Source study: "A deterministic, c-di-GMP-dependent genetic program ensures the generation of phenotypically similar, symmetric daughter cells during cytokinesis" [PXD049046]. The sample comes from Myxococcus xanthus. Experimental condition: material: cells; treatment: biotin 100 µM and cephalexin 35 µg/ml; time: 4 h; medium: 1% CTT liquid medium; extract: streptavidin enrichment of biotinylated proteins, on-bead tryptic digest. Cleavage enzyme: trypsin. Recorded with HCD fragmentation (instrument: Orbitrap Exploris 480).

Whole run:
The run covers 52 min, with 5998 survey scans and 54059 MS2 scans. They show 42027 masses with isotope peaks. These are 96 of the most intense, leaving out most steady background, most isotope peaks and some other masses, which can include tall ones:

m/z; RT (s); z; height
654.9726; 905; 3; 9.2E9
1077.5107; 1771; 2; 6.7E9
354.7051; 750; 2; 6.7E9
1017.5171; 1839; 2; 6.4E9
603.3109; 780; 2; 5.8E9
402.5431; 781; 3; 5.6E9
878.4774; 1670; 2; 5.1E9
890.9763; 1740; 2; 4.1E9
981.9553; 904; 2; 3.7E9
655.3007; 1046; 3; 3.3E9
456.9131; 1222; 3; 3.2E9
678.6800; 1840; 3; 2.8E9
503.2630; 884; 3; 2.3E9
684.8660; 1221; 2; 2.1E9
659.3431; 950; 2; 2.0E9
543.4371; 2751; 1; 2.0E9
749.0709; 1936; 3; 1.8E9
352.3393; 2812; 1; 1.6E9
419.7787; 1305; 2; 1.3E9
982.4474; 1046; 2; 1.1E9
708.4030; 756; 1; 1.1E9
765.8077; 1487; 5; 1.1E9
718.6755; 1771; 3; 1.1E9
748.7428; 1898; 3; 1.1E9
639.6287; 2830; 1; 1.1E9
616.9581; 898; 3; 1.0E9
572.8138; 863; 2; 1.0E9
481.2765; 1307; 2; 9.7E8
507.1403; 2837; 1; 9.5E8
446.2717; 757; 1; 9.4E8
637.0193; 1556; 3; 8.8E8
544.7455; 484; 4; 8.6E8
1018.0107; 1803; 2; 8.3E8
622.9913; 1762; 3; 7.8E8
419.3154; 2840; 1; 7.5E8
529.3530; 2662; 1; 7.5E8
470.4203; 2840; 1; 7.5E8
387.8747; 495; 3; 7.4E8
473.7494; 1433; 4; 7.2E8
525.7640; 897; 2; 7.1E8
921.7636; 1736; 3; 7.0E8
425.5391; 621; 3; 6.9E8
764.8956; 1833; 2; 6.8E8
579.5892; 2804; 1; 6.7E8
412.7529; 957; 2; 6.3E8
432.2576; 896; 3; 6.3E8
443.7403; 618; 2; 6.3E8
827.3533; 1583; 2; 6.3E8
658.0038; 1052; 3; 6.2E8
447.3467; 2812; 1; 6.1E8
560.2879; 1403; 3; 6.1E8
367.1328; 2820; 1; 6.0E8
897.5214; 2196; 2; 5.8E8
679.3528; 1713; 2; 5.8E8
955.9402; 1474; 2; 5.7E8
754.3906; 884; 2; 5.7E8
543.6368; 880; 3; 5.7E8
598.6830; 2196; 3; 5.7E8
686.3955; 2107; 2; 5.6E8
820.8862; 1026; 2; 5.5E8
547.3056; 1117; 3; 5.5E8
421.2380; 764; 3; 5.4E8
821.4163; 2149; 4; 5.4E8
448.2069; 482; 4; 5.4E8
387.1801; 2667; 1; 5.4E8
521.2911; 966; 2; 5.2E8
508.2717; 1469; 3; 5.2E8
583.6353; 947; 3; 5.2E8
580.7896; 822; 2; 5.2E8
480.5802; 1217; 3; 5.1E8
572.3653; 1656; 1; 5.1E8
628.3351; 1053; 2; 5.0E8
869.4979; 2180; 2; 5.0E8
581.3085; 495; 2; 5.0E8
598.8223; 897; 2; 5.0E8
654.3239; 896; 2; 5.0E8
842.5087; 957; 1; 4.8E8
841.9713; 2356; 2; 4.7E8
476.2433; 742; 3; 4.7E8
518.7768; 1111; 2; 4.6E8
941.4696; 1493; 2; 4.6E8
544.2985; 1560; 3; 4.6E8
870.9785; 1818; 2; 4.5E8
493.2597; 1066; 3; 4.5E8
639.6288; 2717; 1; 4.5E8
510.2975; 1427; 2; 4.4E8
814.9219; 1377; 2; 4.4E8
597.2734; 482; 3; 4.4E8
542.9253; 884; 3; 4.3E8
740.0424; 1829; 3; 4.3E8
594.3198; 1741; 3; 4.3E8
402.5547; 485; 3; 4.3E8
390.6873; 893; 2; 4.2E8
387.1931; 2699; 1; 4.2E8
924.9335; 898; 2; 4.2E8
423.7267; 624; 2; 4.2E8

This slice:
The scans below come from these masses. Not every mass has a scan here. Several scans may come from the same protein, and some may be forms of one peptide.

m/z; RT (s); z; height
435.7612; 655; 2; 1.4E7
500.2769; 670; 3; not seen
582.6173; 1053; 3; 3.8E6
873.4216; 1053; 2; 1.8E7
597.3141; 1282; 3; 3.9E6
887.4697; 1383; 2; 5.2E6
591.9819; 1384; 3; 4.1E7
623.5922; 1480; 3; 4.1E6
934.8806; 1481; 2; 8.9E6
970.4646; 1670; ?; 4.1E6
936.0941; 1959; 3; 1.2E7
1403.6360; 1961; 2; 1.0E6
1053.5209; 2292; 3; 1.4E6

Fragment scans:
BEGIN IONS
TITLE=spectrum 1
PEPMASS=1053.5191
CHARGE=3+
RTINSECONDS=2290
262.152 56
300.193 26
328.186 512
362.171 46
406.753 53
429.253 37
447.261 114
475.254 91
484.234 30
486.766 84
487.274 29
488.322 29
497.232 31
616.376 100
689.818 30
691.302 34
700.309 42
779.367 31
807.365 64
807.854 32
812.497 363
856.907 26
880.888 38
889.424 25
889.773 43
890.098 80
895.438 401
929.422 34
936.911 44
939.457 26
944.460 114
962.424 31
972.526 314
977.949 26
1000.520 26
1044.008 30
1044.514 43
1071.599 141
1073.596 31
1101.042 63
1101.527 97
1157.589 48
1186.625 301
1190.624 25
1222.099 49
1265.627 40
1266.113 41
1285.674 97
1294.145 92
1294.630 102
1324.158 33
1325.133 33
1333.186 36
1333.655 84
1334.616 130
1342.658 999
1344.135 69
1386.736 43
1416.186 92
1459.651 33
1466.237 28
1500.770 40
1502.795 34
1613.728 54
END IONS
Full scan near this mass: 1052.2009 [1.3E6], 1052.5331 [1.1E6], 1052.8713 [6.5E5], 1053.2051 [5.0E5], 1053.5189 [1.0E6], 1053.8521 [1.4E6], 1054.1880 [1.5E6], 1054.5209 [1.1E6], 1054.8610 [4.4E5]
Proposed sequence: unknown

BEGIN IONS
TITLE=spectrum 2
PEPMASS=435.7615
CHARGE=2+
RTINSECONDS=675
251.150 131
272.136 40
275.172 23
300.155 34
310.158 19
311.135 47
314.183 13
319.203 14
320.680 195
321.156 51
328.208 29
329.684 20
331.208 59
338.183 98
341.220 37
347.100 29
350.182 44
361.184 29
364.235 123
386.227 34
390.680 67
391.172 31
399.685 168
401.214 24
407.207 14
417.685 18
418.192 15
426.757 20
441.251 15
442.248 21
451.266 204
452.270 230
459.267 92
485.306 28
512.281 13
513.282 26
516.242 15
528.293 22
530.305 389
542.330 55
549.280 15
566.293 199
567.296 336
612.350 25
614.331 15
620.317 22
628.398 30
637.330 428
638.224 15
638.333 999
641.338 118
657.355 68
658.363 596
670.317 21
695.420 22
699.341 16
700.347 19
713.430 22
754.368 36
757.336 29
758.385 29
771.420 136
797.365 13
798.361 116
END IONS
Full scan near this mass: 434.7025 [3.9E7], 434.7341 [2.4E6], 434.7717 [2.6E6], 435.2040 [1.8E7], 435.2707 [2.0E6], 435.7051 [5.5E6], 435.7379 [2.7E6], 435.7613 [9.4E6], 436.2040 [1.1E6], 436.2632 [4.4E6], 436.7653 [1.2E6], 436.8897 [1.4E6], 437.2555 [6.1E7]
Proposed sequence: VLQAQVGR [fairly high]
From: 2Fe-2S iron-sulfur cluster binding domain-containing protein (HNV28_23970, A0A7Y4ILJ2)
Assignments: 314.18 = y(3)-NH3; 329.68 = y(6)++; 331.21 = y(3); 341.22 = b(3); 386.23 = y(7)++; 426.76 = prec-H2O++; 459.27 = y(4); 513.28 = y(5)-NH3; 530.31 = y(5); 641.34 = y(6)-NH3; 658.36 = y(6)
Likely also present: AC(+57.02)ADIYR [z=2] - 338.18 = y(2); 451.27 = y(3); 566.29 = y(4); 637.33 = y(5); 797.37 = y(6)

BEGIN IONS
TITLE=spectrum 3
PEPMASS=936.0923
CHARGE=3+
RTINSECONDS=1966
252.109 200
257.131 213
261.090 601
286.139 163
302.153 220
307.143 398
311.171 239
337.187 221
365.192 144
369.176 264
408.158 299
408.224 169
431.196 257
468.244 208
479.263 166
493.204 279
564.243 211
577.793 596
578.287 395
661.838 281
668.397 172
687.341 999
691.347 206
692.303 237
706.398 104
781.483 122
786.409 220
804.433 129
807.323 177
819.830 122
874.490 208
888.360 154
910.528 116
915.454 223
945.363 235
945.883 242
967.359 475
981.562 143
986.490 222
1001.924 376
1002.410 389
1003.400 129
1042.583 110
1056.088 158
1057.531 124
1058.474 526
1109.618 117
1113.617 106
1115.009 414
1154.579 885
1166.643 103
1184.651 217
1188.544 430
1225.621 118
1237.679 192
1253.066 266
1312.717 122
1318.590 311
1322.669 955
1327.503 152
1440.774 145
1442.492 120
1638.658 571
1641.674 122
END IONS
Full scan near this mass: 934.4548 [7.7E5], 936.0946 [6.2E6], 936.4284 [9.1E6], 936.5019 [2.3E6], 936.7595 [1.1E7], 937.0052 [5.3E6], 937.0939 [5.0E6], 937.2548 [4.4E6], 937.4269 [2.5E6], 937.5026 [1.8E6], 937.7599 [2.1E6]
Proposed sequence: AVMEFLLLNHPVDC(+57.02)SIC(+57.02)DQAGEC(+57.02)K [high]
From: 2Fe-2S iron-sulfur cluster binding domain-containing protein (HNV28_23970, A0A7Y4ILJ2)
Assignments: 302.15 = b(3); 307.14 = y(2); 365.19 = int. LNH; 408.16 = int. MEF; 431.20 = b(4); 493.20 = y(4); 564.24 = y(5); 691.35 = b(6); 692.30 = y(6); 804.43 = b(7); 807.32 = y(7); 819.83 = y(14)++; 888.36 = y(15)++; 967.36 = y(8); 1001.92 = y(17)++; 1058.47 = y(18)++; 1115.01 = y(19)++; 1188.54 = y(20)++; 1253.07 = y(21)++; 1318.59 = y(22)++; 1327.50 = y(11); 1638.66 = y(14)

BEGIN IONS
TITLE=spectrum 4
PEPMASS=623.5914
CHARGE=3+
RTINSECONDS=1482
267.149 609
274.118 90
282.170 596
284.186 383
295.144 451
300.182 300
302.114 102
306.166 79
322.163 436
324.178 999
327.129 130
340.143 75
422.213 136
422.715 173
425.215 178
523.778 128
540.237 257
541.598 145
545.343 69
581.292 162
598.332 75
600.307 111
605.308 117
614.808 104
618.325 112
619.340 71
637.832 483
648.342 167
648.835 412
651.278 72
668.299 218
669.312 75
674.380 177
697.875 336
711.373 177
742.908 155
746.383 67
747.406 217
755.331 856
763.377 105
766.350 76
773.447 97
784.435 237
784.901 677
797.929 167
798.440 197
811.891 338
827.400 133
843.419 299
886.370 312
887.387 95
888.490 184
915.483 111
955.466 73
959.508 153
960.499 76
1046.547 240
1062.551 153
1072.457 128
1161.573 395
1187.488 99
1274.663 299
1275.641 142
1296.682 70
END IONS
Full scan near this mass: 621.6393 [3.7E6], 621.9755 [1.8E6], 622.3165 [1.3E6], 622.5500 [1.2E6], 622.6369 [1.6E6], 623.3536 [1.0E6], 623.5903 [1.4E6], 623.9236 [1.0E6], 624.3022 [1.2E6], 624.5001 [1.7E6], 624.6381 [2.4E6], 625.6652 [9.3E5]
Proposed sequence: GC(+57.02)TTYVDWMSQDSYR [fairly high]
From: 2Fe-2S iron-sulfur cluster binding domain-containing protein (HNV28_23970, A0A7Y4ILJ2)
Assignments: 425.22 = y(3); 540.24 = y(4); 651.28 = y(5)-NH3; 668.30 = y(5); 755.33 = y(6); 886.37 = y(7); 1072.46 = y(8); 1187.49 = y(9)

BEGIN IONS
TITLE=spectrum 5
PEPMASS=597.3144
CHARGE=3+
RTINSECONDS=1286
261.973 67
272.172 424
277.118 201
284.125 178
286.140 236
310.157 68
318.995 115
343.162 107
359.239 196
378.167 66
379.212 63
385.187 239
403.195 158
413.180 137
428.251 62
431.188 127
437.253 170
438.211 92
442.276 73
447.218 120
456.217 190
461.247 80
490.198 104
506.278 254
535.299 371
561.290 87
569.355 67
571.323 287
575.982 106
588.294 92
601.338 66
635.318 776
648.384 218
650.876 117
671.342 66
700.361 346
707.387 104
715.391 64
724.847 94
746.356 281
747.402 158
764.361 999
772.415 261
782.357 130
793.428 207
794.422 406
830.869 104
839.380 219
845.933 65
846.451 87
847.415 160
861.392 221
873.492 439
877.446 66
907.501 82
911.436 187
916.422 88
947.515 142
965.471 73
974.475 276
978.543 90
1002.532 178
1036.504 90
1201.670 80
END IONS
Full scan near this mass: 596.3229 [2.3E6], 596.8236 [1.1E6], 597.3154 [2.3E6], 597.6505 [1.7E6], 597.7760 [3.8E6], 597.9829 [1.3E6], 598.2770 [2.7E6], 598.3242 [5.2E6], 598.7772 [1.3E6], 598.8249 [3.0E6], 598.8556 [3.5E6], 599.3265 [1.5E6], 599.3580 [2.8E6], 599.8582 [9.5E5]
Proposed sequence: VM(+15.99)NEVAKEPQLGVFGR [high]
From: 2Fe-2S iron-sulfur cluster binding domain-containing protein (HNV28_23970, A0A7Y4ILJ2)
Assignments: 379.21 = y(3); 437.25 = y(8)++; 461.25 = y(4)-NH3; 490.20 = b(4); 535.30 = y(5); 575.98 = prec-CH4SO+++; 601.34 = y(11)++; 648.38 = y(6); 650.88 = y(12)++; 715.39 = y(13)++; 772.42 = y(14)++; 845.93 = y(15)++; 873.49 = y(8); 1002.53 = y(9); 1201.67 = y(11)

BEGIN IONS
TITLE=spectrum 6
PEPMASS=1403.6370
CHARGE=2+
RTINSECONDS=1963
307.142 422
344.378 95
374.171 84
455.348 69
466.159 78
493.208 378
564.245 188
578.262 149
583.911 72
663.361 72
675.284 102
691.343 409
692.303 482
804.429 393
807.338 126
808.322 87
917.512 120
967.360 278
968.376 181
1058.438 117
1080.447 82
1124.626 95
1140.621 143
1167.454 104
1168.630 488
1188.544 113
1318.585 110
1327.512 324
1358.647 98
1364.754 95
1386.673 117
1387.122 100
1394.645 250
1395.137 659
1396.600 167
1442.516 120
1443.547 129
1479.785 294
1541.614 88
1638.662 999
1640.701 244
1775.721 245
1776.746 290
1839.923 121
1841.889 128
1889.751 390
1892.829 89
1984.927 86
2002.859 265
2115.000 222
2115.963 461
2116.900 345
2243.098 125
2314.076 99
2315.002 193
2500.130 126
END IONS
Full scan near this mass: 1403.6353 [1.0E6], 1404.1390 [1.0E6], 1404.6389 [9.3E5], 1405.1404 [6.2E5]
Same neutral mass as scan 3, in a different charge state and at about the same time. The peaks in common include that scan's y(5), y(6), y(7), y(8), y(11), y(14), y(20)++ and y(22)++.
Proposed sequence: AVMEFLLLNHPVDC(+57.02)SIC(+57.02)DQAGEC(+57.02)K [high]
From: 2Fe-2S iron-sulfur cluster binding domain-containing protein (HNV28_23970, A0A7Y4ILJ2)
Assignments: 307.14 = y(2); 493.21 = y(4); 564.25 = y(5); 578.26 = b(5); 675.28 = y(6)-NH3; 691.34 = b(6); 692.30 = y(6); 804.43 = b(7); 807.34 = y(7); 917.51 = b(8); 967.36 = y(8); 1080.45 = y(9); 1140.62 = a(10); 1167.45 = y(10); 1168.63 = b(10); 1188.54 = y(20)++; 1318.59 = y(22)++; 1327.51 = y(11); 1364.75 = b(12); 1394.65 = prec-H2O++; 1395.14 = prec-NH3++; 1442.52 = y(12); 1479.79 = b(13); 1541.61 = y(13); 1638.66 = y(14); 1775.72 = y(15); 1839.92 = b(16); 1889.75 = y(16); 2002.86 = y(17); 2115.00 = b(18); 2115.96 = y(18); 2314.08 = b(20); 2500.13 = b(22)

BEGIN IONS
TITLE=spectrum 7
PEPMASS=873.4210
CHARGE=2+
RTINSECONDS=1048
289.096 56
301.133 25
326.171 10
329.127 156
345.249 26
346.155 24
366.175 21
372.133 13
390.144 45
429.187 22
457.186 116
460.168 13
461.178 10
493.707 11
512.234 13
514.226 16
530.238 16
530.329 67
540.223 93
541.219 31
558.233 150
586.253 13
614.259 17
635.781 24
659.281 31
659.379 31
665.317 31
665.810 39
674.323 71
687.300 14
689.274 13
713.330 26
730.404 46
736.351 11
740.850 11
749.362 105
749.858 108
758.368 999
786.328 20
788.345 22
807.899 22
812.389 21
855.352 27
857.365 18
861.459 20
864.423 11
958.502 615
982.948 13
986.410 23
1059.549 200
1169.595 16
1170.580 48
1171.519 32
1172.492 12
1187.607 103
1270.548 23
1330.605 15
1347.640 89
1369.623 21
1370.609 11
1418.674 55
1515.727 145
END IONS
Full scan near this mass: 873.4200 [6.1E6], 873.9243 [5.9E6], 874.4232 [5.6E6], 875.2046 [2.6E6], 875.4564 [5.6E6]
Proposed sequence: MVPAC(+57.02)QTPMAEGQVVK [high]
From: 2Fe-2S iron-sulfur cluster binding domain-containing protein (HNV28_23970, A0A7Y4ILJ2)
Assignments: 289.10 = int. C(+57.02)Q; 329.13 = int. PAC(+57.02); 345.25 = y(3); 372.13 = int. C(+57.02)QT-H2O; 390.14 = int. C(+57.02)QT; 457.19 = int. PAC(+57.02)Q; 461.18 = int. AC(+57.02)QT; 530.33 = y(5); 558.23 = int. PAC(+57.02)QT; 614.26 = int. PMAEGQ; 665.32 = y(12)-H2O++; 665.81 = y(12)-NH3++; 674.32 = y(12)++; 687.30 = b(6); 730.40 = y(7); 749.36 = y(14)-H2O++; 749.86 = y(14)-NH3++; 758.37 = y(14)++; 788.35 = b(7); 807.90 = y(15)++; 864.42 = prec-H2O++; 958.50 = y(9); 1059.55 = y(10); 1169.60 = y(11)-H2O; 1170.58 = y(11)-NH3; 1187.61 = y(11); 1330.61 = y(12)-NH3; 1347.64 = y(12); 1418.67 = y(13); 1515.73 = y(14)

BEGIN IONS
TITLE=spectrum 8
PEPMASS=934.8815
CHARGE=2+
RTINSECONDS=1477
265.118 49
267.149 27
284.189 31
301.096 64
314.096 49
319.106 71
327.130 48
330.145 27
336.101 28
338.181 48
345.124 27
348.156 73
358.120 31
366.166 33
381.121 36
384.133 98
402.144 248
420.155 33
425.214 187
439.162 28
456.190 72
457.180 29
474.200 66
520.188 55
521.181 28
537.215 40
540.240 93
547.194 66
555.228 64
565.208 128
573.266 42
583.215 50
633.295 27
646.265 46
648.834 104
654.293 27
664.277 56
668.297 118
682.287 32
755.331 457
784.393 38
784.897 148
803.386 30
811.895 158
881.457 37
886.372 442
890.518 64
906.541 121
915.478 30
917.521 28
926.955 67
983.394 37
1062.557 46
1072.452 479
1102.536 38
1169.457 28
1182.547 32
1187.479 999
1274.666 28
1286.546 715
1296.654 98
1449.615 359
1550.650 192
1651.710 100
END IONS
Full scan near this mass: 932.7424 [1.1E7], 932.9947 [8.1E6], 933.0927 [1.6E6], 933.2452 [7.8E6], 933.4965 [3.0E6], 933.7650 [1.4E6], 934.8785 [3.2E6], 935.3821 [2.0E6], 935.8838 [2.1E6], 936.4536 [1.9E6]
The same neutral mass as scan 4, in a different charge state and at about the same time. Recurring here: scan 4's y(3), y(4), y(5), y(6), y(7), y(8) and y(9).
Proposed sequence: GC(+57.02)TTYVDWMSQDSYR [high]
From: 2Fe-2S iron-sulfur cluster binding domain-containing protein (HNV28_23970, A0A7Y4ILJ2)
Assignments: 265.12 = int. TY; 301.10 = b(3)-H2O; 319.11 = b(3); 338.18 = y(2); 348.16 = int. TTY-H2O; 366.17 = int. TTY; 402.14 = b(4)-H2O; 420.16 = b(4); 425.21 = y(3); 520.19 = int. DWMS; 540.24 = y(4); 565.21 = b(5)-H2O; 583.22 = b(5); 654.29 = a(6); 664.28 = b(6)-H2O; 668.30 = y(5); 682.29 = b(6); 755.33 = y(6); 886.37 = y(7); 983.39 = b(8); 1072.45 = y(8); 1169.46 = y(9)-H2O; 1187.48 = y(9); 1286.55 = y(10); 1449.62 = y(11); 1550.65 = y(12); 1651.71 = y(13)

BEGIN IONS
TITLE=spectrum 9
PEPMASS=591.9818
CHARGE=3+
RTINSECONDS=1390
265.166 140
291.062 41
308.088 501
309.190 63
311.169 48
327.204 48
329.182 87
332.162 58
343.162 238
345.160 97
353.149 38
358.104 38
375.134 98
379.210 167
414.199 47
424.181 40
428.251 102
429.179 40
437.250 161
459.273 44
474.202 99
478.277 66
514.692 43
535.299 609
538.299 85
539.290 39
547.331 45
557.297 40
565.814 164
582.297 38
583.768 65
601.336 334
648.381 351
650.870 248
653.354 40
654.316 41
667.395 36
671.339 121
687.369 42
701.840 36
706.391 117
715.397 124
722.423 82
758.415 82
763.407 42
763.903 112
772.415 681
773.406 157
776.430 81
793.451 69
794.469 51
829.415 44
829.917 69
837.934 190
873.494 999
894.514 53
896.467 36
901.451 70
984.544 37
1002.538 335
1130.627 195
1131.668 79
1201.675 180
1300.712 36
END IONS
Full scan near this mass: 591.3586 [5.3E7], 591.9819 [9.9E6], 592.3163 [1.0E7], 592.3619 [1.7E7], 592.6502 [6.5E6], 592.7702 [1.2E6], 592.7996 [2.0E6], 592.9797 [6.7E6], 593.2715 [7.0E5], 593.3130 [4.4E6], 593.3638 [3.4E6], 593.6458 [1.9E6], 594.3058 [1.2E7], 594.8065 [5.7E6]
Relative to scan 5, the neutral mass is about 16.00 Da lighter. Shared peaks include scan 5's y(6), y(8), y(8)++, y(9), y(11), y(11)++, y(12)++ and y(13)++. Moved by the same mass, divided by the ion's charge: scan 5's b(4) to 474.20, y(15)++ to 837.93.
Proposed sequence: VMNEVAKEPQLGVFGR [high]
From: 2Fe-2S iron-sulfur cluster binding domain-containing protein (HNV28_23970, A0A7Y4ILJ2)
Assignments: 311.17 = int. AKE-H2O; 329.18 = int. AKE; 343.16 = int. NEV; 345.16 = b(3); 375.13 = int. MNE; 379.21 = y(3); 414.20 = int. NEVA; 428.25 = int. EVAK; 437.25 = y(8)++; 474.20 = b(4); 478.28 = y(4); 535.30 = y(5); 557.30 = y(10)-NH3++; 565.81 = y(10)++; 601.34 = y(11)++; 648.38 = y(6); 650.87 = y(12)++; 706.39 = y(13)-H2O++; 715.40 = y(13)++; 763.41 = y(14)-H2O++; 763.90 = y(14)-NH3++; 772.42 = b(7); 776.43 = y(7); 829.42 = y(15)-NH3++; 829.92 = y(15)-NH3++ iso1; 837.93 = y(15)++; 873.49 = y(8); 901.45 = b(8); 984.54 = y(9)-H2O; 1002.54 = y(9); 1130.63 = y(10); 1201.68 = y(11); 1300.71 = y(12)

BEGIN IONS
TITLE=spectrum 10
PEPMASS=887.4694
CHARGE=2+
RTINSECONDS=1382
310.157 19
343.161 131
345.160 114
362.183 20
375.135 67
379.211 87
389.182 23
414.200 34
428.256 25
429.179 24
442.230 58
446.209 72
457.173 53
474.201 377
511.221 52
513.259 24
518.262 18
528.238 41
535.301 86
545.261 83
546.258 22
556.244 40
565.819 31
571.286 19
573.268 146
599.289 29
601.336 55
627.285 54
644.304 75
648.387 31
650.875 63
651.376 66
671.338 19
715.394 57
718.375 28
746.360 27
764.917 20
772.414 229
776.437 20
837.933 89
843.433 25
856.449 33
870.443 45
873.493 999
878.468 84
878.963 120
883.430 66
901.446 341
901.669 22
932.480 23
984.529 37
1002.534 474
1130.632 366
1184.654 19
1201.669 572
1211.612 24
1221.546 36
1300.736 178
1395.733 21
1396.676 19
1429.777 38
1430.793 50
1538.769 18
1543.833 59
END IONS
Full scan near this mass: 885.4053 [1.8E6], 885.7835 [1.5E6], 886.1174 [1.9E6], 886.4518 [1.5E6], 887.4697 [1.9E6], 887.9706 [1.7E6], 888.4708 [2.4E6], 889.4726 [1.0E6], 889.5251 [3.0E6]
Same neutral mass as scan 9, in a different charge state and at about the same time. The peaks in common include scan 9's y(10), y(10)++, y(11), y(11)++, y(12), y(12)++, y(13)++ and y(15)++.
Proposed sequence: VMNEVAKEPQLGVFGR [high]
From: 2Fe-2S iron-sulfur cluster binding domain-containing protein (HNV28_23970, A0A7Y4ILJ2)
Assignments: 343.16 = int. NEV; 345.16 = b(3); 362.18 = y(3)-NH3; 375.14 = int. MNE; 379.21 = y(3); 414.20 = int. NEVA; 446.21 = a(4); 457.17 = b(4)-NH3; 474.20 = b(4); 535.30 = y(5); 556.24 = b(5)-NH3; 565.82 = y(10)++; 573.27 = b(5); 601.34 = y(11)++; 627.29 = b(6)-NH3; 644.30 = b(6); 648.39 = y(6); 650.88 = y(12)++; 651.38 = y(12)++ iso1; 715.39 = y(13)++; 772.41 = b(7); 776.44 = y(7); 837.93 = y(15)++; 873.49 = y(8); 878.47 = prec-H2O++; 878.96 = prec-NH3++; 883.43 = b(8)-H2O; 901.45 = b(8); 984.53 = y(9)-H2O; 1002.53 = y(9); 1130.63 = y(10); 1184.65 = y(11)-NH3; 1201.67 = y(11); 1300.74 = y(12); 1395.73 = b(13); 1429.78 = y(13); 1543.83 = y(14)

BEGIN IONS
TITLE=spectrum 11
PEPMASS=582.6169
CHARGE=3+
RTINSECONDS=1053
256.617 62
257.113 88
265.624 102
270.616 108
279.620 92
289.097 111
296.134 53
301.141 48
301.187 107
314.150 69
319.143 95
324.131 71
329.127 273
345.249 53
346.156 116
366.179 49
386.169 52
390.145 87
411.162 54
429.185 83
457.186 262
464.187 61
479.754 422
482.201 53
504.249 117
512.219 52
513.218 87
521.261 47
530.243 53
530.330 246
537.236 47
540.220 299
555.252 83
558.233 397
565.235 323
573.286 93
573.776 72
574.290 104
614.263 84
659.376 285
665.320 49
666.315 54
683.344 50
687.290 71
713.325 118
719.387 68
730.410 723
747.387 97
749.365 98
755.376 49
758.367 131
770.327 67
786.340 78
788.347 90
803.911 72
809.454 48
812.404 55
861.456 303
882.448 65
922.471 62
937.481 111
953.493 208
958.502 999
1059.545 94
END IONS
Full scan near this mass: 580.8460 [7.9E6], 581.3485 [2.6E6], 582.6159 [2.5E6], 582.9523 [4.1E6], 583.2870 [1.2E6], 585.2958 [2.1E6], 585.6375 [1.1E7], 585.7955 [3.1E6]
The same neutral mass as scan 7, at another charge and at about the same time. Shared peaks include that scan's b(6), b(7), y(3), y(5), y(7), y(9), y(10) and y(14)++.
Proposed sequence: MVPAC(+57.02)QTPMAEGQVVK [high]
From: 2Fe-2S iron-sulfur cluster binding domain-containing protein (HNV28_23970, A0A7Y4ILJ2)
Assignments: 289.10 = int. C(+57.02)Q; 329.13 = int. PAC(+57.02); 345.25 = y(3); 386.17 = int. AEGQ; 390.15 = int. C(+57.02)QT; 457.19 = int. PAC(+57.02)Q; 479.75 = y(9)++; 530.33 = y(5); 558.23 = int. PAC(+57.02)QT; 614.26 = int. PMAEGQ; 659.38 = y(6); 665.32 = y(12)-H2O++; 687.29 = b(6); 730.41 = y(7); 749.37 = y(14)-H2O++; 758.37 = y(14)++; 770.33 = b(7)-H2O; 788.35 = b(7); 861.46 = y(8); 958.50 = y(9); 1059.55 = y(10)

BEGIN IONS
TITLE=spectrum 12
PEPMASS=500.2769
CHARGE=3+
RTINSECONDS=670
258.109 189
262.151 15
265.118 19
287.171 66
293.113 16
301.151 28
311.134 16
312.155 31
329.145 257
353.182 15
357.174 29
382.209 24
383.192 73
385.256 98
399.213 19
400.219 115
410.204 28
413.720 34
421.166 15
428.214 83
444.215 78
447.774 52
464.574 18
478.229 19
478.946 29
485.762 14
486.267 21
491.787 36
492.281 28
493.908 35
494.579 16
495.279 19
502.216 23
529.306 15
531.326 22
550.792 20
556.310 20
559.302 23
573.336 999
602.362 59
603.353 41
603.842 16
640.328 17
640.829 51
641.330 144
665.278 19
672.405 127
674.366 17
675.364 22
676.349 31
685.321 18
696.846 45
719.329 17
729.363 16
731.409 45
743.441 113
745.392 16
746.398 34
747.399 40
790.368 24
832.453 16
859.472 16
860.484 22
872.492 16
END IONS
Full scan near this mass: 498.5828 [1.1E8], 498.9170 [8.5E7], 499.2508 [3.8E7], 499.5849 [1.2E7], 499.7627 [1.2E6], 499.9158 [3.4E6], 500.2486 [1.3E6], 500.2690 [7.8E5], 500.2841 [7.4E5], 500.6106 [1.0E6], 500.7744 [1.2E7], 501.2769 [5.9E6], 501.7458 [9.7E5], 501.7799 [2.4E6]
Proposed sequence: RANRAGEAVPVTTR as its M+1 isotope [low]
From: 2Fe-2S iron-sulfur cluster binding domain-containing protein (HNV28_23970, A0A7Y4ILJ2), if the peptide is right
Assignments: 258.11 = int. AGE; 287.17 = y(5)++; 329.15 = int. AGEA; 357.17 = int. GEAV; 399.21 = int. NRAG; 413.72 = b(8)++; 556.31 = y(5)-NH3; 573.34 = y(5); 672.41 = y(6); 743.44 = y(7); 872.49 = y(8)

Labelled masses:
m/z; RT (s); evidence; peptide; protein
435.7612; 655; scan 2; VLQAQVGR; 2Fe-2S iron-sulfur cluster binding domain-containing protein (A0A7Y4ILJ2)
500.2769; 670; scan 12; RANRAGEAVPVTTR as its M+1 isotope (only a guess); 2Fe-2S iron-sulfur cluster binding domain-containing protein (A0A7Y4ILJ2), if the peptide is right
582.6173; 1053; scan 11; MVPAC(+57.02)QTPMAEGQVVK; 2Fe-2S iron-sulfur cluster binding domain-containing protein (A0A7Y4ILJ2)
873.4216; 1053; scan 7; MVPAC(+57.02)QTPMAEGQVVK; 2Fe-2S iron-sulfur cluster binding domain-containing protein (A0A7Y4ILJ2)
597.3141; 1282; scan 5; VM(+15.99)NEVAKEPQLGVFGR; 2Fe-2S iron-sulfur cluster binding domain-containing protein (A0A7Y4ILJ2)
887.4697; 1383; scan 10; VMNEVAKEPQLGVFGR; 2Fe-2S iron-sulfur cluster binding domain-containing protein (A0A7Y4ILJ2)
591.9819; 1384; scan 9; VMNEVAKEPQLGVFGR; 2Fe-2S iron-sulfur cluster binding domain-containing protein (A0A7Y4ILJ2)
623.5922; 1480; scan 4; GC(+57.02)TTYVDWMSQDSYR; 2Fe-2S iron-sulfur cluster binding domain-containing protein (A0A7Y4ILJ2)
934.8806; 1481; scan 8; GC(+57.02)TTYVDWMSQDSYR; 2Fe-2S iron-sulfur cluster binding domain-containing protein (A0A7Y4ILJ2)
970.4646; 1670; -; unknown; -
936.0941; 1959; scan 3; AVMEFLLLNHPVDC(+57.02)SIC(+57.02)DQAGEC(+57.02)K; 2Fe-2S iron-sulfur cluster binding domain-containing protein (A0A7Y4ILJ2)
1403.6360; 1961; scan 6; AVMEFLLLNHPVDC(+57.02)SIC(+57.02)DQAGEC(+57.02)K; 2Fe-2S iron-sulfur cluster binding domain-containing protein (A0A7Y4ILJ2)
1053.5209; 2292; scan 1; unknown; -

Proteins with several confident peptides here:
- Scans 2, 3, 4, 5, 6, 7, 8, 9, 10 and 11: 5 peptides of 2Fe-2S iron-sulfur cluster binding domain-containing protein (HNV28_23970, A0A7Y4ILJ2). These scans cover residues 132-147, 159-182, 230-245, 303-317 and 347-354 of its 626 residues. Scan 12 may belong here too.